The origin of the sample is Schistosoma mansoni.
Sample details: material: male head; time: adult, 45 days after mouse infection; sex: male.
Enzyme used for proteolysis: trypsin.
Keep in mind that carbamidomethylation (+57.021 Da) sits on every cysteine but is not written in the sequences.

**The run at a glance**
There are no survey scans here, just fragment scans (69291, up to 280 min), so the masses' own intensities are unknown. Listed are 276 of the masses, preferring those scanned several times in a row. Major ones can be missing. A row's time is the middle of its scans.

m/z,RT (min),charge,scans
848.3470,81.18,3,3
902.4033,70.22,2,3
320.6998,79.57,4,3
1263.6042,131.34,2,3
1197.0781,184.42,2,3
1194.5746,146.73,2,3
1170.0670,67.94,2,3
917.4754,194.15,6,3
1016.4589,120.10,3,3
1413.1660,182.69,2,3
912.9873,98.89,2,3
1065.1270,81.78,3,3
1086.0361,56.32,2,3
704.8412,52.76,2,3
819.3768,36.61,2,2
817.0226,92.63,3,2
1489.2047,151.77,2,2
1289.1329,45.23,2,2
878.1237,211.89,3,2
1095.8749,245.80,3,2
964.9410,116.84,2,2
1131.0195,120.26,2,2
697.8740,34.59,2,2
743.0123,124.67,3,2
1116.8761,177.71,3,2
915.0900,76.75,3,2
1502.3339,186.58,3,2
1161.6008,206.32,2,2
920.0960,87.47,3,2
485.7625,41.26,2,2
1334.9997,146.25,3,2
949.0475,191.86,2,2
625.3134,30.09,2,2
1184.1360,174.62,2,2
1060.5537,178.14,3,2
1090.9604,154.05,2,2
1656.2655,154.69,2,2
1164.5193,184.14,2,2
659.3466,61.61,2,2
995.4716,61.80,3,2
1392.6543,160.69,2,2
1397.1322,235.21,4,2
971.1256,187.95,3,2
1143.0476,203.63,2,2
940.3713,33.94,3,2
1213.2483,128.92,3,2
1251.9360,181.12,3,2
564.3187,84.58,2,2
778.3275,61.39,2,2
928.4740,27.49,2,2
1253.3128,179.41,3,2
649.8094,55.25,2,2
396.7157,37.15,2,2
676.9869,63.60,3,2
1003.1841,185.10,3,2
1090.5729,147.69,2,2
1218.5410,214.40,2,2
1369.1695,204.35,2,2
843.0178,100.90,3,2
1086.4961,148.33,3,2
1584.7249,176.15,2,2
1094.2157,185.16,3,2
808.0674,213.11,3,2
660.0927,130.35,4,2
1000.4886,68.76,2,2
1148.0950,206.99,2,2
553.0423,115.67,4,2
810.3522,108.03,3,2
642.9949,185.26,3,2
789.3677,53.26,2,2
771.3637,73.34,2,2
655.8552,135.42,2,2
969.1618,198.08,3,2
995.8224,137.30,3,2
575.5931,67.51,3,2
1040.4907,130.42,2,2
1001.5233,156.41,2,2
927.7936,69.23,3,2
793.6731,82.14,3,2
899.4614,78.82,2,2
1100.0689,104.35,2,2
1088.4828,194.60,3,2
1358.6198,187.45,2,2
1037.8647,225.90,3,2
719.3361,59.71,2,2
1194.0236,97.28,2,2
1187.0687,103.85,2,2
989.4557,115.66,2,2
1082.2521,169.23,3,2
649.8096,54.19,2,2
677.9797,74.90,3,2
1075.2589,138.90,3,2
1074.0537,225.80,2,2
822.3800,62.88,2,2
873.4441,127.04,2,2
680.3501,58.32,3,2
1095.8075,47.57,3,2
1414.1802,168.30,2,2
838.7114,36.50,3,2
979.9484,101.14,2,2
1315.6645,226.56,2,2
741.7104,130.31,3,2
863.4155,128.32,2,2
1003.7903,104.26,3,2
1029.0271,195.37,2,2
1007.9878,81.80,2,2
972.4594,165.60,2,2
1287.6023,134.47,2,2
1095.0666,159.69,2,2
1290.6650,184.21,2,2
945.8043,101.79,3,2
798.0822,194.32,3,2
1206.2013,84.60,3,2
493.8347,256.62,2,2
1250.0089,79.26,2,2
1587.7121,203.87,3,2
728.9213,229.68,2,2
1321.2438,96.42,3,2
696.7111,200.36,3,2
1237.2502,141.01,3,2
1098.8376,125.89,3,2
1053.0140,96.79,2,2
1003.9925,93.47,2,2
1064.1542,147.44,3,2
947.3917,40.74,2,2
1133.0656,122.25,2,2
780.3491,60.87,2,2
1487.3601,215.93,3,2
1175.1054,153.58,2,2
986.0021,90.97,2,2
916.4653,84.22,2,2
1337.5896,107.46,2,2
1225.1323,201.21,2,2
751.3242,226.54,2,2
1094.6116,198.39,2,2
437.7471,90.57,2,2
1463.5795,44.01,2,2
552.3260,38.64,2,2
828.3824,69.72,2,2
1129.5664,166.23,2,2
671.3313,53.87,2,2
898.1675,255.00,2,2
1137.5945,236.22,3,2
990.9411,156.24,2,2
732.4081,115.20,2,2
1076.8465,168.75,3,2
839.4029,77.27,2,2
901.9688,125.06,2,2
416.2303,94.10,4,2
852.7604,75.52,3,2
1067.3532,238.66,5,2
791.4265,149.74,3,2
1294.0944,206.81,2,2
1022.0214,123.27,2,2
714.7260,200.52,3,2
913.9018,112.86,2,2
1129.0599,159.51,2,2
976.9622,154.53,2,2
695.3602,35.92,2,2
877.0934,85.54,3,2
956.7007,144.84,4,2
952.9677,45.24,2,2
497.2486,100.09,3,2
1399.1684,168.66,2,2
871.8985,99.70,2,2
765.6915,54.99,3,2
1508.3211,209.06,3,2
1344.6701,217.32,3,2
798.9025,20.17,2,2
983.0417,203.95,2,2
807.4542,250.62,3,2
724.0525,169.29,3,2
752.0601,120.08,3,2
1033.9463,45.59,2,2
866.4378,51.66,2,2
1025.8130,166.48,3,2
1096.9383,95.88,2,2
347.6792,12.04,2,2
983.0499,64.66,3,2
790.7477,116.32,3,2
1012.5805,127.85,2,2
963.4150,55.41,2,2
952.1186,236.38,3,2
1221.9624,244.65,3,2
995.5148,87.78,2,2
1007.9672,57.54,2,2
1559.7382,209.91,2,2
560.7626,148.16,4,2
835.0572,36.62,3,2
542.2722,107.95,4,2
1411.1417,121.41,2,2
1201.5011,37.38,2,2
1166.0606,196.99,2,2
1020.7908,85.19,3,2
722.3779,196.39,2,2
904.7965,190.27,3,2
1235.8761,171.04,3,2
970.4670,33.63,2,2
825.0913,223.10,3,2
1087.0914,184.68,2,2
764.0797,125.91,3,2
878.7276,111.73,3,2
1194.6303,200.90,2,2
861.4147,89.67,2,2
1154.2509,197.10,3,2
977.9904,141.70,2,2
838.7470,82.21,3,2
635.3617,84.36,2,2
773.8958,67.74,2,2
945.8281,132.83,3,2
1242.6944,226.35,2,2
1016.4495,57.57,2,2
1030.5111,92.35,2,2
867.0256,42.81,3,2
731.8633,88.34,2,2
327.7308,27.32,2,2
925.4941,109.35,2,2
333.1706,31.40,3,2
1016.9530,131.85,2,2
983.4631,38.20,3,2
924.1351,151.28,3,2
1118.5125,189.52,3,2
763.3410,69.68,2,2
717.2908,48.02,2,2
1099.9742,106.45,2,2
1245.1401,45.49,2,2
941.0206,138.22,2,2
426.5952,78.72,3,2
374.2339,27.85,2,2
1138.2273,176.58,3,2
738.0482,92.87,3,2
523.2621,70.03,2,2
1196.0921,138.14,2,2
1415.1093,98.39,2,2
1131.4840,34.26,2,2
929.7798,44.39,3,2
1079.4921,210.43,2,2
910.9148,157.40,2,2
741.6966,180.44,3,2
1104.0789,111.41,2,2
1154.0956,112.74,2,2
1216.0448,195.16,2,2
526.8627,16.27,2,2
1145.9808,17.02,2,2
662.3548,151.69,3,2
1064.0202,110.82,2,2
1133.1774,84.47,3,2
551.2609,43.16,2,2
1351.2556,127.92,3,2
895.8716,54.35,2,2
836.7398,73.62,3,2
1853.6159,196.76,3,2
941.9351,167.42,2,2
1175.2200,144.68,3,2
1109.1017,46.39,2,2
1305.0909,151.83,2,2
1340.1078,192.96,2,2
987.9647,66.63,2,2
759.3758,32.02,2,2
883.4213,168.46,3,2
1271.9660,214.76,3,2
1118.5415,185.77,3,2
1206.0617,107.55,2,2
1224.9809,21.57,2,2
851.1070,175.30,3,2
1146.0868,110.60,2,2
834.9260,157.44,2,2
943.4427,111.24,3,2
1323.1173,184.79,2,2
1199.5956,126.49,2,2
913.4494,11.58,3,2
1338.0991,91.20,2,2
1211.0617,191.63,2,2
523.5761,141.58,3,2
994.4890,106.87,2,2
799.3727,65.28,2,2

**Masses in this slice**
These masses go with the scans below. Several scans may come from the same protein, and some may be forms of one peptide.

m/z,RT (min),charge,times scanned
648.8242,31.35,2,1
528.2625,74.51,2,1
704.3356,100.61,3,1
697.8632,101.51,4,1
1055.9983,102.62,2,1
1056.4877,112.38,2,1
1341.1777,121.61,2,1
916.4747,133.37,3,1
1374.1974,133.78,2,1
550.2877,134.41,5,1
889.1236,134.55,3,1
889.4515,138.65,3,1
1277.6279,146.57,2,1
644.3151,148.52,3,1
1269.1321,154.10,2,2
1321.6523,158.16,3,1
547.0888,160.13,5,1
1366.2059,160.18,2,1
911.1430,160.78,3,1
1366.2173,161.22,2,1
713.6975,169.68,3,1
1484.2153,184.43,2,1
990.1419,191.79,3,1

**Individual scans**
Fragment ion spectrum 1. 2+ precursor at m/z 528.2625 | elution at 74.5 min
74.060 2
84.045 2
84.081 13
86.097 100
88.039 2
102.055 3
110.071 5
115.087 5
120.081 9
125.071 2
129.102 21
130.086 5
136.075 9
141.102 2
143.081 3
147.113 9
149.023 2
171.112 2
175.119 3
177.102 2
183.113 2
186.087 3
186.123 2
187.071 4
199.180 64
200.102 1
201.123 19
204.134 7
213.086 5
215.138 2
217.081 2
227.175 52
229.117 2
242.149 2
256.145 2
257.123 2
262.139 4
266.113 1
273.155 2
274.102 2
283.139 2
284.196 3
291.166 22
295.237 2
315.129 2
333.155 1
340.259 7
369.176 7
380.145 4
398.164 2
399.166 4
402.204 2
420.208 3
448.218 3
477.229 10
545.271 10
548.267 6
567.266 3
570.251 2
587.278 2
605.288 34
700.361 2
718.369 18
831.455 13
Marked peaks: 84.081 (imm. K-NH3), 86.097 (imm. L/I), 88.039 (a1+), 129.102 (y1-H2O+), 130.086 (y1-NH3+), 147.113 (y1+), 213.086 (b2+), 262.139 (y2+), 266.113 (b3-H2O+), 283.139 (internal PAN), 398.164 (b4+), 399.166 (internal PWD), 448.218 (y3+), 545.271 (y4+)
Candidates:
1. DPANIPWDK (confidence 99%)
From: Glyceraldehyde-3-phosphate dehydrogenase (P20287)

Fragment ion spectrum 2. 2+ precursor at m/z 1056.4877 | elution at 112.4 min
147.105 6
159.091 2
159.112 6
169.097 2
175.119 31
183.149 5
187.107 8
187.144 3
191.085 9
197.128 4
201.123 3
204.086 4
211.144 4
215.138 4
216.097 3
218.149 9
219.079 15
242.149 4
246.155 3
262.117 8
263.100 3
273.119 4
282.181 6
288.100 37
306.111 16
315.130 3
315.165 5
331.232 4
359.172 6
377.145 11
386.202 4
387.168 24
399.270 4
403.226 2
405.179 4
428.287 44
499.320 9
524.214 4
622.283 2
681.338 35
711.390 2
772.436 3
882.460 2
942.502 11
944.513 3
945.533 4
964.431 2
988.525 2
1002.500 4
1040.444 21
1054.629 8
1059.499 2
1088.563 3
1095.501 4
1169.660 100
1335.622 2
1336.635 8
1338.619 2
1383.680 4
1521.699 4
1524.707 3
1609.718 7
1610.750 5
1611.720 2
Marked peaks: 191.085 (a2+), 201.123 (y2-NH3+), 218.149 (y2+), 219.079 (b2+), 273.119 (internal SNA), 282.181 (internal LAP), 288.100 (b3-H2O+), 306.111 (b3+), 331.232 (y3+), 387.168 (b4-H2O+), 405.179 (b4+), 428.287 (y4+), 499.320 (y5+), 772.436 (y7+), 1521.699 (y14+)
Candidates:
1. SMSVVSNASCTTN(+0.98)CLAPLAK (confidence 50%)
2. SMSVVSN(+0.98)ASCTTNCLAPLAK (confidence 45%)
These differ only in where the modification sits.
From: Glyceraldehyde-3-phosphate dehydrogenase (P20287)

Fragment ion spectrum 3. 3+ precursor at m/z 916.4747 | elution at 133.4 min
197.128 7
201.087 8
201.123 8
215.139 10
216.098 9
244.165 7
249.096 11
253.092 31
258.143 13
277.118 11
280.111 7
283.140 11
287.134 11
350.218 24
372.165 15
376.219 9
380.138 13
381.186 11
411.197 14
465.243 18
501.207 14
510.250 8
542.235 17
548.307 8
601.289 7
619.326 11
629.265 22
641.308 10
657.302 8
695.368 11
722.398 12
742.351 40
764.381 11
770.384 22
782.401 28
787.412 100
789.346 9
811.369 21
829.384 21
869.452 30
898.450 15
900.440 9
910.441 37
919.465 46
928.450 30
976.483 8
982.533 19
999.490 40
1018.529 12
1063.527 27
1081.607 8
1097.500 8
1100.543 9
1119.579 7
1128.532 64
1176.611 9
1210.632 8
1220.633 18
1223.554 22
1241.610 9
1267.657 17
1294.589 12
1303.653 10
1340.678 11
Marked peaks: 258.143 (y2-NH3+), 350.218 (b3+), 372.165 (internal HSF), 376.219 (y3+), 381.186 (internal HDK), 465.243 (b4+), 548.307 (y5+), 695.368 (y6+), 722.398 (b6-H2O+), 764.381 (y7-H2O+), 782.401 (y7+), 869.452 (b7+), 919.465 (y8+), 982.533 (b8+), 1018.529 (y9+), 1081.607 (b9+), 1100.543 (b19++), 1119.579 (y10+), 1210.632 (b10+), 1220.633 (y11+), 1267.657 (b11+)
Candidates:
1. VIHDKFEIVEGLM(+15.99)TTVHSFTATQK (confidence 99%)
From: Glyceraldehyde-3-phosphate dehydrogenase (P20287)

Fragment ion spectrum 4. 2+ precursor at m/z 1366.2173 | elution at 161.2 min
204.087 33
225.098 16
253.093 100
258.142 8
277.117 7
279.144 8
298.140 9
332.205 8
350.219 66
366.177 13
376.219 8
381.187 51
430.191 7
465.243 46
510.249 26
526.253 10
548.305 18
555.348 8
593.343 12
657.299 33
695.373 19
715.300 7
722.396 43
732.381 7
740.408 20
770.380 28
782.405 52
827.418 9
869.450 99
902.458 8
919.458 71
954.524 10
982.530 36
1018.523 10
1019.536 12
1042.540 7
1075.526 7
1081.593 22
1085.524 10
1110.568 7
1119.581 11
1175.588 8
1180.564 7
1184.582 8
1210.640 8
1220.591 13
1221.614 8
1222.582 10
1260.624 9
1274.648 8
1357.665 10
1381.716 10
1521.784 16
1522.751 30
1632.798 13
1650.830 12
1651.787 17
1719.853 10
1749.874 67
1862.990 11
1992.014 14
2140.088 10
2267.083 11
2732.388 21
Relative to scan 3, this peptide measures about 15.98 Da lighter. Shared peaks include scan 3's b10+, y3+, y5+, y6+, y7+, y8+, y9+ and y10+.
Marked peaks: 225.098 (internal HS), 253.093 (internal HD), 258.142 (y2-NH3+), 277.117 (internal FE), 332.205 (b3-H2O+), 350.219 (b3+), 366.177 (internal IHD), 376.219 (y3+), 381.187 (internal HDK), 465.243 (b4+), 548.305 (y5+), 593.343 (b5+), 695.373 (y6+), 722.396 (b6-H2O+), 740.408 (b6+), 782.405 (y7+), 869.450 (b7+), 919.458 (y8+), 982.530 (b8+), 1018.523 (y9+), 1081.593 (b9+), 1119.581 (y10+), 1210.640 (b10+), 1220.591 (b22-NH3++), 1521.784 (y14+), 1632.798 (y15-H2O+), 1650.830 (y15+), 1749.874 (y16+), 1862.990 (y17+), 1992.014 (y18+)
Candidates:
1. VIHDKFEIVEGLMTTVHSFTATQK (confidence 90%)
From: Glyceraldehyde-3-phosphate dehydrogenase (P20287)

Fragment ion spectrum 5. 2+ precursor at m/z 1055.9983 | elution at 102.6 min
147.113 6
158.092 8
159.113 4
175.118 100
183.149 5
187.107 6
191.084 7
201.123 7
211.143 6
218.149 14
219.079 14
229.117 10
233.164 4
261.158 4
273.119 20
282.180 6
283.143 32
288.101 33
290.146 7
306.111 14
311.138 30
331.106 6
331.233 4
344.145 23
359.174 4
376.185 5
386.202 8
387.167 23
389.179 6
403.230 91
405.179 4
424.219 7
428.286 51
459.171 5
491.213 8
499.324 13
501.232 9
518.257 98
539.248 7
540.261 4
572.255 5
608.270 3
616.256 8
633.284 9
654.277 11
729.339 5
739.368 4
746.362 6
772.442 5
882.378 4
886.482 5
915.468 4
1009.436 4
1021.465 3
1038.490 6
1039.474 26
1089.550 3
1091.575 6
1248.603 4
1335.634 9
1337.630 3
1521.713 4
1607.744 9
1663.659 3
Marked peaks: 147.113 (y1+), 191.084 (a2+), 201.123 (y2-NH3+), 218.149 (y2+), 219.079 (b2+), 273.119 (internal SNA), 282.180 (internal LAP), 288.101 (b3-H2O+), 306.111 (b3+), 331.233 (y3+), 387.167 (b4-H2O+), 405.179 (b4+), 428.286 (y4+), 499.324 (y5+), 772.442 (y7+), 886.482 (y8+), 1248.603 (y11+), 1335.634 (y12+), 1607.744 (y15+)
Candidates:
1. SMSVVSNASCTTNCLAPLAK (confidence 99%)
From: Glyceraldehyde-3-phosphate dehydrogenase (P20287)

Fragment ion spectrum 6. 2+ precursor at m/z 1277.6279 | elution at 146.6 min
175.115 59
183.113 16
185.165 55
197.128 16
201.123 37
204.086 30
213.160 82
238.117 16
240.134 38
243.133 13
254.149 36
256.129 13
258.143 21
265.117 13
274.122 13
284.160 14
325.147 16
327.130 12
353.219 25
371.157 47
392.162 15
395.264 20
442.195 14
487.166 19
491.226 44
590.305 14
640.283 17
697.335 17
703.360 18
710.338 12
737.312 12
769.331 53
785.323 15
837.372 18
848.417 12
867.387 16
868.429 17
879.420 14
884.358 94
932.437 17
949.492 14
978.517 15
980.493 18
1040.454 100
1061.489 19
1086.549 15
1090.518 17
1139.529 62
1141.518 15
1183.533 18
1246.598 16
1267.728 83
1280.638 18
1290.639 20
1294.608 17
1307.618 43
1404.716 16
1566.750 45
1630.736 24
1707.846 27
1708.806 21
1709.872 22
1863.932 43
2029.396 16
Marked peaks: 185.165 (a2+), 213.160 (b2+), 238.117 (internal SAP-H2O), 256.129 (internal SAP), 258.143 (y2-H2O+), 371.157 (internal PSAD), 392.162 (internal PM(+15.99)F), 395.264 (b4-H2O+), 442.195 (internal PSADA), 640.283 (y5+), 769.331 (y6+), 884.358 (y7+), 1040.454 (y9+), 1139.529 (y10+)
Candidates:
1. VIISAPSADAPM(+15.99)FVVGVN(+0.98)ENSYEK (confidence 90%)
From: Glyceraldehyde-3-phosphate dehydrogenase (P20287)

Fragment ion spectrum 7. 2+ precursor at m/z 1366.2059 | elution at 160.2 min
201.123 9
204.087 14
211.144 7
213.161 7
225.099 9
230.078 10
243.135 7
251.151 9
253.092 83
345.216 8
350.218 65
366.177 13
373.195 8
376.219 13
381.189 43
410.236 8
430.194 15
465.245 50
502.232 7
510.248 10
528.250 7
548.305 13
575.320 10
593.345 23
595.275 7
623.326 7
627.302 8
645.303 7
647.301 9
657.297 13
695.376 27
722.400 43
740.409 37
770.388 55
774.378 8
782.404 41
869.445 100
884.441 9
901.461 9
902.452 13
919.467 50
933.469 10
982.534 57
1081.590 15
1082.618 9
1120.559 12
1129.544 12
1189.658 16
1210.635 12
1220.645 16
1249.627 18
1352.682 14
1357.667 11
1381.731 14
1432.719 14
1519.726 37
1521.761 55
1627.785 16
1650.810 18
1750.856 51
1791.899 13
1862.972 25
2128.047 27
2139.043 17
Same precursor as scan 4. Recurring here: scan 4's y3+, y5+, y6+, y7+, y8+, y14+, y15+ and y17+.
Marked peaks: 201.123 (internal TV), 213.161 (b2+), 225.099 (internal HS), 243.135 (internal EI), 251.151 (internal IH), 253.092 (internal HD), 350.218 (b3+), 366.177 (internal IHD), 376.219 (y3+), 381.189 (internal HDK), 465.245 (b4+), 548.305 (y5+), 575.320 (b5-H2O+), 593.345 (b5+), 695.376 (y6+), 722.400 (b6-H2O+), 740.409 (b6+), 782.404 (y7+), 869.445 (b7+), 901.461 (y8-H2O+), 902.452 (y8-NH3+), 919.467 (y8+), 982.534 (b8+), 1081.590 (b9+), 1210.635 (b10+), 1220.645 (y11+), 1521.761 (y14+), 1650.810 (y15+), 1862.972 (y17+), 2139.043 (y19+)
Candidates:
1. VIHDKFEIVEGLMTTVHSFTATQK (confidence 99%)
From: Glyceraldehyde-3-phosphate dehydrogenase (P20287)

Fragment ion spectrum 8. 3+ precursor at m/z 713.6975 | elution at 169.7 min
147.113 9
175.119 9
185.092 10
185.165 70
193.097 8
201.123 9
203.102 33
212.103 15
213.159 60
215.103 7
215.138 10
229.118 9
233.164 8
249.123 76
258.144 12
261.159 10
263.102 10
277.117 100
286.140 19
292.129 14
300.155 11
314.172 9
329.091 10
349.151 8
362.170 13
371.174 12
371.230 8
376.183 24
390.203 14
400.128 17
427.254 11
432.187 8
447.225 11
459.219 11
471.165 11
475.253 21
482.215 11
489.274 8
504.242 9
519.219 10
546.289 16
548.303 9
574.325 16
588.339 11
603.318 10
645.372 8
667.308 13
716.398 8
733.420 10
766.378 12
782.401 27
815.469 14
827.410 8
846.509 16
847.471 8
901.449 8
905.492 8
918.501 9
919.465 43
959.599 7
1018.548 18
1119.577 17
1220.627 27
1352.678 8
Compared with scan 7, the neutral mass is about 592.33 Da lighter. Shared peaks include that scan's y5+ and y7+. Shifted by that mass: scan 7's b7+ to 277.117 (b2+ here), b8+ to 390.203 (b3+ here), b9+ to 489.274 (b4+ here).
Marked peaks: 147.113 (y1+), 249.123 (a2+), 258.144 (y2-NH3+), 277.117 (b2+), 286.140 (internal VEG), 300.155 (internal EGL), 390.203 (b3+), 447.225 (internal LMTT), 489.274 (b4+), 548.303 (y5+), 782.401 (y7+), 901.449 (b8-H2O+), 919.465 (b8+), 1018.548 (y9+), 1119.577 (y10+), 1220.627 (b11+)
Candidates:
1. FEIVEGLMTTVHSFTATQK (confidence 99%)
From: Glyceraldehyde-3-phosphate dehydrogenase (P20287)

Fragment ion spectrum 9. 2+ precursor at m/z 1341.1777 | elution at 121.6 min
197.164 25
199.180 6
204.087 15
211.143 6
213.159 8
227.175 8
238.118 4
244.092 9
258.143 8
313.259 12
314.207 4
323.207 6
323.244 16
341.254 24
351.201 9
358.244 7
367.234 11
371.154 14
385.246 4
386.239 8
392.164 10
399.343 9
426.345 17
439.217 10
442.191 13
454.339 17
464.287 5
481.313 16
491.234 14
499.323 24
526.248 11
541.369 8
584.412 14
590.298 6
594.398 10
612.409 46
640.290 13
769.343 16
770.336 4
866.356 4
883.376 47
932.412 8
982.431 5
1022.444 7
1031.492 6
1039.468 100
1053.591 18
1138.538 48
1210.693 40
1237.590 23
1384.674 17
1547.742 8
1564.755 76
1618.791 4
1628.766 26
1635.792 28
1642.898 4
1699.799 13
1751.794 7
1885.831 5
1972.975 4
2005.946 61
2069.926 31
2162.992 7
Marked peaks: 199.180 (internal II-CO), 211.143 (b2-NH3+), 213.159 (internal VI), 227.175 (internal II), 244.092 (internal NE), 258.143 (y2-H2O+), 313.259 (a3+), 314.207 (internal IIS), 323.244 (b3-H2O+), 341.254 (b3+), 371.154 (internal PSAD), 385.246 (internal IISA), 392.164 (internal PM(+15.99)F), 426.345 (a4+), 439.217 (y3+), 442.191 (internal PSADA), 454.339 (b4+), 491.234 (internal PM(+15.99)FV), 526.248 (y4+), 541.369 (b5+), 584.412 (a6+), 590.298 (internal PM(+15.99)FVV), 594.398 (b6-H2O+), 612.409 (b6+), 640.290 (y5+), 769.343 (y6+), 866.356 (y7-NH3+), 883.376 (y7+), 982.431 (y8+), 1022.444 (y9-NH3+), 1039.468 (y9+), 1053.591 (b11+), 1138.538 (y10+), 1237.590 (y11+), 1384.674 (y12+), 1564.755 (y14-CH4SO+), 1628.766 (y14+), 1635.792 (y15-CH4SO+), 1642.898 (b16+), 1699.799 (y15+), 1885.831 (y17+), 2005.946 (y19-CH4SO+), 2069.926 (y19+)
Candidates:
1. KVIISAPSADAPM(+15.99)FVVGVNENSYEK (confidence 99%)
From: Glyceraldehyde-3-phosphate dehydrogenase (P20287)

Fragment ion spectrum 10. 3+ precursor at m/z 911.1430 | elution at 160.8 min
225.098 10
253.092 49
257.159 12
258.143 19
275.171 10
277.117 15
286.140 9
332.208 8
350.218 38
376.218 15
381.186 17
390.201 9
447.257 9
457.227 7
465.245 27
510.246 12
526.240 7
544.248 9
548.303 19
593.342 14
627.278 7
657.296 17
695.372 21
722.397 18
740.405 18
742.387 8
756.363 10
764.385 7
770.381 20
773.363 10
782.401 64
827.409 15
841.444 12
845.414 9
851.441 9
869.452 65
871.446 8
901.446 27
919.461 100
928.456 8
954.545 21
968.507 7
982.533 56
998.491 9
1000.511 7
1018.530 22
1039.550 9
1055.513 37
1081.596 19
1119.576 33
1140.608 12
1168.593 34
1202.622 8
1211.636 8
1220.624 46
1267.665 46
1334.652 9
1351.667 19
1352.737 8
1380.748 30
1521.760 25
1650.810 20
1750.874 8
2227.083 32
The same neutral mass as scan 7, at another charge. Recurring here: scan 7's y3+, y5+, y6+, y7+, y8+, y11+, y14+ and y15+.
Marked peaks: 225.098 (internal HS), 253.092 (internal HD), 257.159 (y2-H2O+), 258.143 (y2-NH3+), 275.171 (y2+), 277.117 (internal FE), 286.140 (internal VEG), 332.208 (b3-H2O+), 350.218 (b3+), 376.218 (y3+), 381.186 (internal HDK), 390.201 (internal FEI), 447.257 (y4+), 465.245 (b4+), 548.303 (y5+), 593.342 (b5+), 695.372 (y6+), 722.397 (b6-H2O+), 740.405 (b6+), 764.385 (y7-H2O+), 782.401 (y7+), 851.441 (b7-H2O+), 869.452 (b7+), 901.446 (y8-H2O+), 919.461 (y8+), 954.545 (a8+), 982.533 (b8+), 1000.511 (y9-H2O+), 1018.530 (y9+), 1081.596 (b9+), 1119.576 (y10+), 1202.622 (y11-H2O+), 1220.624 (y11+), 1267.665 (b11+), 1351.667 (y12+), 1380.748 (b12+), 1521.760 (y14+), 1650.810 (y15+)
Candidates:
1. VIHDKFEIVEGLMTTVHSFTATQK (confidence 99%)
From: Glyceraldehyde-3-phosphate dehydrogenase (P20287)

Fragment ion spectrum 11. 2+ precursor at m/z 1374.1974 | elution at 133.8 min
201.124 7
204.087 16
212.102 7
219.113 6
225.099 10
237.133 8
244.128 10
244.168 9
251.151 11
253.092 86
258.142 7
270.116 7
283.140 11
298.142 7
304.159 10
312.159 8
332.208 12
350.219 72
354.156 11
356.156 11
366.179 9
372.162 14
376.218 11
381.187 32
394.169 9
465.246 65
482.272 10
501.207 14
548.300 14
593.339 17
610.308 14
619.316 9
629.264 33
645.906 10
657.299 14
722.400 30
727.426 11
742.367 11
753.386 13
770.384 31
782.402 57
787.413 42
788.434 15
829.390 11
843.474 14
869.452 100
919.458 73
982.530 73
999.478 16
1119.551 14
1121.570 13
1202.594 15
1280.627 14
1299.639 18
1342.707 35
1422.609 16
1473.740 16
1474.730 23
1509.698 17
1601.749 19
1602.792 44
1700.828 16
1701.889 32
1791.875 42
Same neutral mass as scan 3, at another charge and at about the same time. The peaks in common include that scan's b3+, b4+, b7+, b8+, y3+, y5+, y7+ and y8+.
Marked peaks: 258.142 (y2-NH3+), 332.208 (b3-H2O+), 350.219 (b3+), 366.179 (internal IHD), 376.218 (y3+), 381.187 (internal HDK), 465.246 (b4+), 548.300 (y5+), 593.339 (b5+), 722.400 (b6-H2O+), 782.402 (y7+), 869.452 (b7+), 919.458 (y8+), 982.530 (b8+), 1202.594 (y11-H2O+)
Candidates:
1. VIHDKFEIVEGLM(+15.99)TTVHSFTATQK (confidence 90%)
From: Glyceraldehyde-3-phosphate dehydrogenase (P20287)

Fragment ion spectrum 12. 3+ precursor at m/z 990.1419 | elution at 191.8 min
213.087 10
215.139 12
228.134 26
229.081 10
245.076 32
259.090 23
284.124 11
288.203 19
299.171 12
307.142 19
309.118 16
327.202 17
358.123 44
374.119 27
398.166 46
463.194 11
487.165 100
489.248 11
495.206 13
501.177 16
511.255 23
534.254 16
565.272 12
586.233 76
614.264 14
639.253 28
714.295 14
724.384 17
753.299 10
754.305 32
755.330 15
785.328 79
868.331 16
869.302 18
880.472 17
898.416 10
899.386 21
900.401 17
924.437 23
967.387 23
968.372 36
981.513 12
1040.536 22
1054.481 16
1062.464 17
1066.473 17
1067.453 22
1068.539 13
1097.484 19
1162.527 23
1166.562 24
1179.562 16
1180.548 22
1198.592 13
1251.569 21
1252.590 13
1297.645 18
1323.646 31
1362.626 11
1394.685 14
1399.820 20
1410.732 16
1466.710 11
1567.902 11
Marked peaks: none made
Candidates: none found

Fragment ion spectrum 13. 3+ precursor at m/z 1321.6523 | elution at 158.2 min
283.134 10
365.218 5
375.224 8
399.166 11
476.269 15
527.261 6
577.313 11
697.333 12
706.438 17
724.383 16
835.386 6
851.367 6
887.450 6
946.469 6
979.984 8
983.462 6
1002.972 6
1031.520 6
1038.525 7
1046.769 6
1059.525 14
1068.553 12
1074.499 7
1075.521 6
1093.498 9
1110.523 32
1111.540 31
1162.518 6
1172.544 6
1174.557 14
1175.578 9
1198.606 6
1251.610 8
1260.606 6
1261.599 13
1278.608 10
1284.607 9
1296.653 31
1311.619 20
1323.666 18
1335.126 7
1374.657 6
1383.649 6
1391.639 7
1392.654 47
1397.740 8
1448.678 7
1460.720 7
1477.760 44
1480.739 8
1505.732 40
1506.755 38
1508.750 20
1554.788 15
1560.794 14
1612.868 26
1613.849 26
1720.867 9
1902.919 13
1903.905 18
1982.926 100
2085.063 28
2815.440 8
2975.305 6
Marked peaks: 375.224 (y3+), 399.166 (internal PWD), 476.269 (y4+), 577.313 (y5+), 724.383 (y6+), 1068.553 (y10+), 1093.498 (b9-NH3+), 1110.523 (b9+), 1260.606 (b11-H2O+), 1261.599 (b11-NH3+), 1278.608 (b11+), 1296.653 (y12+), 1374.657 (b12-H2O+), 1392.654 (b12+), 1505.732 (b13+), 1903.905 (b16+)
Candidates:
1. LISVHCERDPANIPWDKDGAEYVVESTGVFTTIDK isolated at M+1 (confidence 65%)
2. other (confidence 35%)
From: Glyceraldehyde-3-phosphate dehydrogenase (P20287), if the peptide is right

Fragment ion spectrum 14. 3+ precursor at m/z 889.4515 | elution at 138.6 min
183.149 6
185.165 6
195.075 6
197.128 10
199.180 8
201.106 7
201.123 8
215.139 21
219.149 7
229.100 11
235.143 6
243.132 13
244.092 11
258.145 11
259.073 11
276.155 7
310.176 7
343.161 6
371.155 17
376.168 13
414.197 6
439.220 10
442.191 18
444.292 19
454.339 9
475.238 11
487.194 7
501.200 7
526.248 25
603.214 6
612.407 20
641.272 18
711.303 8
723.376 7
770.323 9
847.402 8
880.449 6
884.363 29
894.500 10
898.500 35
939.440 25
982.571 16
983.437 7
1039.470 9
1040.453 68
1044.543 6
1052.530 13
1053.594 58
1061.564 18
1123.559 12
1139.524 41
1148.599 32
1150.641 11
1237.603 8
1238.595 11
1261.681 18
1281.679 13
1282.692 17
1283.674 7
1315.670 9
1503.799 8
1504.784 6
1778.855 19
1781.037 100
Against scan 9, the neutral mass is about 15.01 Da lighter. The peaks in common include scan 9's b4+, b6+, b11+, y3+ and y4+.
Marked peaks: 258.145 (y2-H2O+), 276.155 (y2+), 343.161 (internal VNE), 371.155 (internal PSAD), 376.168 (internal PMF), 439.220 (y3+), 442.191 (internal PSADA), 454.339 (b4+), 475.238 (internal PMFV), 526.248 (y4+), 612.407 (b6+), 641.272 (y5+), 770.323 (y6+), 884.363 (y7+), 982.571 (b10+), 983.437 (y8+), 1040.453 (y9+), 1053.594 (b11+), 1139.524 (y10+), 1150.641 (b12+), 1238.595 (y11+), 1281.679 (b13+), 1282.692 (b13+ 13C)
Candidates:
1. KVIISAPSADAPMFVVGVNEN(+0.98)SYEK (confidence 98%)
From: Glyceraldehyde-3-phosphate dehydrogenase (P20287)

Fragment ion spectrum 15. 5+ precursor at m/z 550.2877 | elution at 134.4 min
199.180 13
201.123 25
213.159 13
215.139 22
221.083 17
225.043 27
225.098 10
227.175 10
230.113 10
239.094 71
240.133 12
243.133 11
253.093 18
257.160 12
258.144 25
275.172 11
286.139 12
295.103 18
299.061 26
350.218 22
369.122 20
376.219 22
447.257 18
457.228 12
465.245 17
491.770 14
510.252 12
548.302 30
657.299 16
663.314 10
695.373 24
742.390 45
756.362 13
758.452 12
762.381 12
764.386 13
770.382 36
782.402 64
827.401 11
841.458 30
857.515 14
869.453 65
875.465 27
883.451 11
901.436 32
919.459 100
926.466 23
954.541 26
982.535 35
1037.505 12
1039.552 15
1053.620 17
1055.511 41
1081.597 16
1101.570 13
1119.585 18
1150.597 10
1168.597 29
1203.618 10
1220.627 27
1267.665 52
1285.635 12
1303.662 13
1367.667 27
The same neutral mass as scan 3, at another charge. The peaks in common include that scan's b11+, y3+, y5+, y6+, y7+, y8+, y10+ and y11+.
Marked peaks: 201.123 (internal TV), 213.159 (b2+), 215.139 (internal EI-CO), 225.098 (internal HS), 230.113 (internal TQ), 243.133 (internal EI), 253.093 (internal HD), 257.160 (y2-H2O+), 258.144 (y2-NH3+), 275.172 (y2+), 286.139 (internal VEG), 350.218 (b3+), 376.219 (y3+), 447.257 (y4+), 465.245 (b4+), 491.770 (b8++), 548.302 (y5+), 695.373 (y6+), 782.402 (y7+), 841.458 (a7+), 869.453 (b7+), 883.451 (y16++), 919.459 (y8+), 954.541 (a8+), 982.535 (b8+), 1081.597 (b9+), 1101.570 (y10-H2O+), 1119.585 (y10+), 1220.627 (y11+), 1267.665 (b11+), 1303.662 (y12-CH4SO+), 1367.667 (y12+)
Candidates:
1. VIHDKFEIVEGLM(+15.99)TTVHSFTATQK (confidence 99%)
From: Glyceraldehyde-3-phosphate dehydrogenase (P20287)

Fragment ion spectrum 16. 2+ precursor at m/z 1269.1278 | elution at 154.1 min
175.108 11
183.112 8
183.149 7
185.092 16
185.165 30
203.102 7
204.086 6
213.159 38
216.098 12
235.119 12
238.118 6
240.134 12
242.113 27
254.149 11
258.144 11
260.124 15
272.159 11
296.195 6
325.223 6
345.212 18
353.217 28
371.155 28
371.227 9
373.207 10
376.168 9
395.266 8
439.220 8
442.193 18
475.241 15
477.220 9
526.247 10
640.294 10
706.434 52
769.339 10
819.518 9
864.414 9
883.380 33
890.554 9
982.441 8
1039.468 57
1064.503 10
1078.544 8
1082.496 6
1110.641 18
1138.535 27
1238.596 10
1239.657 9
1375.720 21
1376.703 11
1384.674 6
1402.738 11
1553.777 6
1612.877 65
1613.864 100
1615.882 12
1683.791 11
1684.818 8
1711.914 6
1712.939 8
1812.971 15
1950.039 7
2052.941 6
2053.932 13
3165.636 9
Compared with scan 6, the neutral mass is about 17.00 Da lighter. Recurring here: scan 6's b2+, y5+ and y6+.
Marked peaks: 185.165 (a2+), 213.159 (b2+), 254.149 (internal ISA-H2O), 258.144 (y2-H2O+), 272.159 (internal ISA), 371.155 (internal PSAD), 376.168 (internal PMF), 395.266 (b4-H2O+), 439.220 (y3+), 442.193 (internal PSADA), 526.247 (y4+), 640.294 (y5+), 769.339 (y6+), 883.380 (y7+), 982.441 (y8+), 1039.468 (y9+), 1138.535 (y10+), 1384.674 (y12+), 1683.791 (y15+), 2053.932 (y19+)
Candidates:
1. VIISAPSADAPMFVVGVNENSYEK (confidence 99%)
From: Glyceraldehyde-3-phosphate dehydrogenase (P20287)

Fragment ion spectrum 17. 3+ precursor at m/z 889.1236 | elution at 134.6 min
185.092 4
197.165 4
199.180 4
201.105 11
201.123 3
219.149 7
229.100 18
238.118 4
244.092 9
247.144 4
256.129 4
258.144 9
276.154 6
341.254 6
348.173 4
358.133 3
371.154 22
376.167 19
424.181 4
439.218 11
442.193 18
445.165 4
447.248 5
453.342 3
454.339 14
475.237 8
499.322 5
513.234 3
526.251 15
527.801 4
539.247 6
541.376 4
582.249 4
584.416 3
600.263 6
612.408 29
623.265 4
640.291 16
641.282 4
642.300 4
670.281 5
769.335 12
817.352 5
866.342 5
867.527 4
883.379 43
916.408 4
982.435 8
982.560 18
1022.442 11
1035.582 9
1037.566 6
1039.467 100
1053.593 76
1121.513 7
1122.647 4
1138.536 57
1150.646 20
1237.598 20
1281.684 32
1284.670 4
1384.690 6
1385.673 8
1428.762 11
Against scan 14, this peptide measures about 0.98 Da lighter. Shared peaks include scan 14's b6+, b10+, b11+, b12+, b13+, y2+, y3+ and y4+. Shifted by that mass: that scan's y5+ to 640.291, y6+ to 769.335, y7+ to 883.379, y9+ to 1039.467, y10+ to 1138.536.
Marked peaks: 185.092 (internal PS), 201.105 (internal PM-CO), 201.123 (internal IS), 219.149 (internal FV-CO), 229.100 (internal PM), 238.118 (internal SAP-H2O), 244.092 (internal NE), 247.144 (internal FV), 256.129 (internal SAP), 258.144 (y2-H2O+), 276.154 (y2+), 341.254 (b3+), 358.133 (internal NEN), 371.154 (internal PSAD), 376.167 (y6-H2O++), 439.218 (y3+), 442.193 (y7++), 445.165 (internal NENS), 454.339 (b4+), 475.237 (internal PMFV), 526.251 (y4+), 539.247 (internal PSADAP), 541.376 (b5+), 584.416 (a6+), 612.408 (b6+), 623.265 (y5-NH3+), 640.291 (y5+), 769.335 (y6+), 867.527 (b9+), 883.379 (y7+), 982.560 (b10+), 1022.442 (y9-NH3+), 1035.582 (b11-H2O+), 1039.467 (y9+), 1053.593 (b11+), 1121.513 (y10-NH3+), 1122.647 (a12+), 1138.536 (y10+), 1150.646 (b12+), 1237.598 (y11+), 1281.684 (b13+), 1428.762 (b14+)
Candidates:
1. KVIISAPSADAPMFVVGVNENSYEK (confidence 99%)
From: Glyceraldehyde-3-phosphate dehydrogenase (P20287)

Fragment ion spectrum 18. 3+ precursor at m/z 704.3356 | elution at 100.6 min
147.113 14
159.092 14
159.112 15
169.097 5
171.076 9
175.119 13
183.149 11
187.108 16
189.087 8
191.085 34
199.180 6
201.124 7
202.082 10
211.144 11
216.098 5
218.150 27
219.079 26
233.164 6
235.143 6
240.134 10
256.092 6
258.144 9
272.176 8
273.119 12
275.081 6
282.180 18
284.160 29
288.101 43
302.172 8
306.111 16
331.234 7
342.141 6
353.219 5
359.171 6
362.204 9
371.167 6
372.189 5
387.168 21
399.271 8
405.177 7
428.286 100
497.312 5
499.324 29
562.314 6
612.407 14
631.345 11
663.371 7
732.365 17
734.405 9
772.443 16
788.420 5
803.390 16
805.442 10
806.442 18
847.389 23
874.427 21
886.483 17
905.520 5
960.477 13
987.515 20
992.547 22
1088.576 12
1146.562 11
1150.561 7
Same neutral mass as scan 5, in a different charge state, but 2 min earlier. The peaks in common include scan 5's b4+, y1+, y2+, y3+, y4+, y5+, y7+ and y8+.
Marked peaks: 147.113 (y1+), 159.112 (internal SV-CO), 169.097 (internal AP), 183.149 (internal PL-CO), 187.108 (internal SV), 191.085 (a2+), 201.124 (y2-NH3+), 202.082 (internal SN), 211.144 (internal PL), 216.098 (internal TN), 218.150 (y2+), 219.079 (b2+), 273.119 (internal SNA), 275.081 (internal NC), 282.180 (internal LAP), 288.101 (b3-H2O+), 306.111 (b3+), 331.234 (y3+), 353.219 (internal APLA), 372.189 (internal VSNA), 387.168 (b4-H2O+), 405.177 (b4+), 428.286 (y4+), 499.324 (y5+), 612.407 (y6+), 772.443 (y7+), 886.483 (y8+), 1088.576 (y10+)
Candidates:
1. SMSVVSNASCTTNCLAPLAK (confidence 99%)
From: Glyceraldehyde-3-phosphate dehydrogenase (P20287)

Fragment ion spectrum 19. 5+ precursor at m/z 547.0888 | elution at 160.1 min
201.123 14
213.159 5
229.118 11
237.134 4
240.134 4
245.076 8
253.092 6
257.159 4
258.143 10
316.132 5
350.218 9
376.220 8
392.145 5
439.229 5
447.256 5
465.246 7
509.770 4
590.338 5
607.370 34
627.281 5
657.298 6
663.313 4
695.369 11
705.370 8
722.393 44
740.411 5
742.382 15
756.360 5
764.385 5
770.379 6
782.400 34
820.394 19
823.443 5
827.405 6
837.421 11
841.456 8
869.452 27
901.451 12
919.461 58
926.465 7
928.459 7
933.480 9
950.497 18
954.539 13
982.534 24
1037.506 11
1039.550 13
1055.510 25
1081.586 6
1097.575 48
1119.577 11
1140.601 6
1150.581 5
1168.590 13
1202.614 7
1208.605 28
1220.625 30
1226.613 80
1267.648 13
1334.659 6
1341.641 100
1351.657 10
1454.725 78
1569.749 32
The same neutral mass as scan 10, in a different charge state. Shared peaks include that scan's y3+, y4+, y6+, y7+, y8+, y10+, y11+ and y12+.
Marked peaks: 213.159 (b2+), 257.159 (y2-H2O+), 258.143 (y2-NH3+), 350.218 (b3+), 376.220 (y3+), 439.229 (internal TTVH), 447.256 (y4+), 465.246 (b4+), 509.770 (y9++), 695.369 (y6+), 722.393 (b6-H2O+), 740.411 (b6+), 764.385 (y7-H2O+), 782.400 (y7+), 841.456 (a7+), 869.452 (b7+), 901.451 (y8-H2O+), 919.461 (y8+), 954.539 (a8+), 982.534 (b8+), 1081.586 (b9+), 1119.577 (y10+), 1202.614 (y11-H2O+), 1220.625 (y11+), 1267.648 (b11+), 1334.659 (y12-NH3+), 1351.657 (y12+)
Candidates:
1. VIHDKFEIVEGLMTTVHSFTATQK (confidence 99%)
From: Glyceraldehyde-3-phosphate dehydrogenase (P20287)
Apparently also in the isolation window: ADLDEFIDDYLRR (3+), giving 607.370 (y4+), 837.421 (y6+), 1097.575 (y8+), 1226.613 (y9+), 1341.641 (y10+), 1454.725 (y11+), 1569.749 (y12+)

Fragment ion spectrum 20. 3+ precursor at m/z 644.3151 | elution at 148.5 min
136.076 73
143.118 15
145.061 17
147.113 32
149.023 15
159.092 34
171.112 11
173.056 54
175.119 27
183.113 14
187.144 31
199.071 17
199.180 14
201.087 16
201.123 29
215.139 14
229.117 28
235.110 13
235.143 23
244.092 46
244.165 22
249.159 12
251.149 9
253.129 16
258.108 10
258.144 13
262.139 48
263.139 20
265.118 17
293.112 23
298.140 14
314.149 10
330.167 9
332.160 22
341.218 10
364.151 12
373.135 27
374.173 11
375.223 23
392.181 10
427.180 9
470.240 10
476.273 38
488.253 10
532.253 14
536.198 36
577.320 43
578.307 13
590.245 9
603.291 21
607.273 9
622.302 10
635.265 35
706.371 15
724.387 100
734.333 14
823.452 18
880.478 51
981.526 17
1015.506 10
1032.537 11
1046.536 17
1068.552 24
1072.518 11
Marked peaks: 136.076 (imm. Y), 145.061 (a2+), 147.113 (y1+), 173.056 (b2+), 187.144 (internal TI-CO), 201.087 (internal AE), 201.123 (internal VE-CO), 215.139 (internal TI), 229.117 (internal VE), 235.143 (internal YV-CO), 244.092 (b3+), 258.108 (internal GAE), 258.144 (internal TGV), 262.139 (y2+), 263.139 (internal YV), 265.118 (internal EY-CO), 293.112 (internal EY), 330.167 (internal TID), 364.151 (internal AEY), 373.135 (b4+), 374.173 (internal EYV-H2O), 375.223 (y3+), 392.181 (internal EYV), 476.273 (y4+), 536.198 (b5+), 577.320 (y5+), 607.273 (a6+), 635.265 (b6+), 706.371 (y6-H2O+), 724.387 (y6+), 734.333 (b7+), 823.452 (y7+), 880.478 (y8+), 981.526 (y9+), 1068.552 (y10+)
Candidates:
1. DGAEYVVESTGVFTTIDK (confidence 99%)
From: Glyceraldehyde-3-phosphate dehydrogenase (P20287)

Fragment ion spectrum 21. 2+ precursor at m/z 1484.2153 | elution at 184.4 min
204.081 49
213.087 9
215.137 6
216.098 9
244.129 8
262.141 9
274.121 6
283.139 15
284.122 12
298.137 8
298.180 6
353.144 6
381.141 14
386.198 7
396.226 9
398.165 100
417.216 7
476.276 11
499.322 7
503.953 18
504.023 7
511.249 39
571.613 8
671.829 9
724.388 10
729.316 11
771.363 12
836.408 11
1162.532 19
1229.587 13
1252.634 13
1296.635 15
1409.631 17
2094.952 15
Relative to scan 20, the neutral mass is about 1036.49 Da heavier. Recurring here: that scan's y2+, y4+ and y6+. Moved by the same mass: scan 20's b4+ to 1409.631 (b13+ here).
Marked peaks: 213.087 (b2+), 215.137 (internal TI), 244.129 (y2-H2O+), 262.141 (y2+), 283.139 (internal PAN), 284.122 (b3+), 381.141 (b4-NH3+), 396.226 (internal PANI), 398.165 (b4+), 476.276 (y4+), 511.249 (b5+), 724.388 (y6+), 1409.631 (b13+)
Candidates:
1. DPANIPWDKDGAEYVVESTGVFTTIDK (confidence 90%)
From: Glyceraldehyde-3-phosphate dehydrogenase (P20287)

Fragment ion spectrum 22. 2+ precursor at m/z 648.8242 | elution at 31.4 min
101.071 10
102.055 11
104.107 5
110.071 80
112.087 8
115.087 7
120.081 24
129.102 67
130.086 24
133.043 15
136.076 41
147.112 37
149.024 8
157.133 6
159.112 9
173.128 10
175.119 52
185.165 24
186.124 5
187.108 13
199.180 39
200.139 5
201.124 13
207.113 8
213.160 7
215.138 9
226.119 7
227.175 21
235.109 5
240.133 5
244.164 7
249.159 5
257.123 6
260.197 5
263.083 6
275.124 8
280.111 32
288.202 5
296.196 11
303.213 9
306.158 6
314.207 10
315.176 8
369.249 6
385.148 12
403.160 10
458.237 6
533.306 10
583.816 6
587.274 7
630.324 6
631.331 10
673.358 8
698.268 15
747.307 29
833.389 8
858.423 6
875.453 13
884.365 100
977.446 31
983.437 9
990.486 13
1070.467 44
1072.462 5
Marked peaks: 102.055 (imm. E), 110.071 (imm. H), 112.087 (imm. R-NH3), 133.043 (imm. C(cam)), 187.108 (y2+), 199.180 (a2+), 227.175 (b2+), 296.196 (b3-H2O+), 314.207 (b3+), 458.237 (y4+), 587.274 (y5+), 747.307 (y6+), 884.365 (y7+), 983.437 (y8+), 1070.467 (y9+)
Candidates:
1. LISVHCERDPA (confidence 99%)
From: Glyceraldehyde-3-phosphate dehydrogenase (P20287)

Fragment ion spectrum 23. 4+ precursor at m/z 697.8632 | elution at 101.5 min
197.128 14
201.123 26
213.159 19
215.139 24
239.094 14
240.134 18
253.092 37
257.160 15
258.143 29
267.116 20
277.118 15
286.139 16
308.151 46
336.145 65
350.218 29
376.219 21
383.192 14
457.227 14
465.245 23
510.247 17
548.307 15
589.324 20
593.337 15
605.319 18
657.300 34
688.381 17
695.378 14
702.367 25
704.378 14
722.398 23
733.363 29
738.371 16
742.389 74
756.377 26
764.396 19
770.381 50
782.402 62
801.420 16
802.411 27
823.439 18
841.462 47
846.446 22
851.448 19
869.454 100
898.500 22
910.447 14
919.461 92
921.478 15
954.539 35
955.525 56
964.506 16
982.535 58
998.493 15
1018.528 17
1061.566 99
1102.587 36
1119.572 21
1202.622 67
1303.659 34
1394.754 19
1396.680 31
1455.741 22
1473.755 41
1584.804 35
Marked peaks: none made
Candidates: none found

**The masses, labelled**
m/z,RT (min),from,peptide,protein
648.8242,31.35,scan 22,LISVHCERDPA,Glyceraldehyde-3-phosphate dehydrogenase (P20287)
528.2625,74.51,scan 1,DPANIPWDK,Glyceraldehyde-3-phosphate dehydrogenase (P20287)
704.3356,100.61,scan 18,SMSVVSNASCTTNCLAPLAK,Glyceraldehyde-3-phosphate dehydrogenase (P20287)
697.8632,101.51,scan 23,unassigned,-
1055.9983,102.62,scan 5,SMSVVSNASCTTNCLAPLAK,Glyceraldehyde-3-phosphate dehydrogenase (P20287)
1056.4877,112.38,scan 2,SMSVVSNASCTTN(+0.98)CLAPLAK (site uncertain),Glyceraldehyde-3-phosphate dehydrogenase (P20287)
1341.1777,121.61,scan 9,KVIISAPSADAPM(+15.99)FVVGVNENSYEK,Glyceraldehyde-3-phosphate dehydrogenase (P20287)
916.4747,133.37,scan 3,VIHDKFEIVEGLM(+15.99)TTVHSFTATQK,Glyceraldehyde-3-phosphate dehydrogenase (P20287)
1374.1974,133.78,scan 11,VIHDKFEIVEGLM(+15.99)TTVHSFTATQK,Glyceraldehyde-3-phosphate dehydrogenase (P20287)
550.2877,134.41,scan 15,VIHDKFEIVEGLM(+15.99)TTVHSFTATQK,Glyceraldehyde-3-phosphate dehydrogenase (P20287)
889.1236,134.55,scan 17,KVIISAPSADAPMFVVGVNENSYEK,Glyceraldehyde-3-phosphate dehydrogenase (P20287)
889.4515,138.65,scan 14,KVIISAPSADAPMFVVGVNEN(+0.98)SYEK,Glyceraldehyde-3-phosphate dehydrogenase (P20287)
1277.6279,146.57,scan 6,VIISAPSADAPM(+15.99)FVVGVN(+0.98)ENSYEK,Glyceraldehyde-3-phosphate dehydrogenase (P20287)
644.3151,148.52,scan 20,DGAEYVVESTGVFTTIDK,Glyceraldehyde-3-phosphate dehydrogenase (P20287)
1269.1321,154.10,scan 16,VIISAPSADAPMFVVGVNENSYEK,Glyceraldehyde-3-phosphate dehydrogenase (P20287)
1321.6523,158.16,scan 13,LISVHCERDPANIPWDKDGAEYVVESTGVFTTIDK isolated at M+1 (uncertain),"Glyceraldehyde-3-phosphate dehydrogenase (P20287), if the peptide is right"
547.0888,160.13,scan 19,VIHDKFEIVEGLMTTVHSFTATQK,Glyceraldehyde-3-phosphate dehydrogenase (P20287)
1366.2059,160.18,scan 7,VIHDKFEIVEGLMTTVHSFTATQK,Glyceraldehyde-3-phosphate dehydrogenase (P20287)
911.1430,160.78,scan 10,VIHDKFEIVEGLMTTVHSFTATQK,Glyceraldehyde-3-phosphate dehydrogenase (P20287)
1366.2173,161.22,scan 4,VIHDKFEIVEGLMTTVHSFTATQK,Glyceraldehyde-3-phosphate dehydrogenase (P20287)
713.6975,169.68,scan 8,FEIVEGLMTTVHSFTATQK,Glyceraldehyde-3-phosphate dehydrogenase (P20287)
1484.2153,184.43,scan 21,DPANIPWDKDGAEYVVESTGVFTTIDK,Glyceraldehyde-3-phosphate dehydrogenase (P20287)
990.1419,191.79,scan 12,unassigned,-

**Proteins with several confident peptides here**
- Scans 1, 2, 3, 4, 5, 6, 7, 8, 9, 10, 11, 14, 15, 16, 17, 18, 19, 20, 21 and 22: 9 peptides of Glyceraldehyde-3-phosphate dehydrogenase (P20287). These scans cover residues 73-107 and 119-187 of its 338 residues. Scan 13 may belong here too.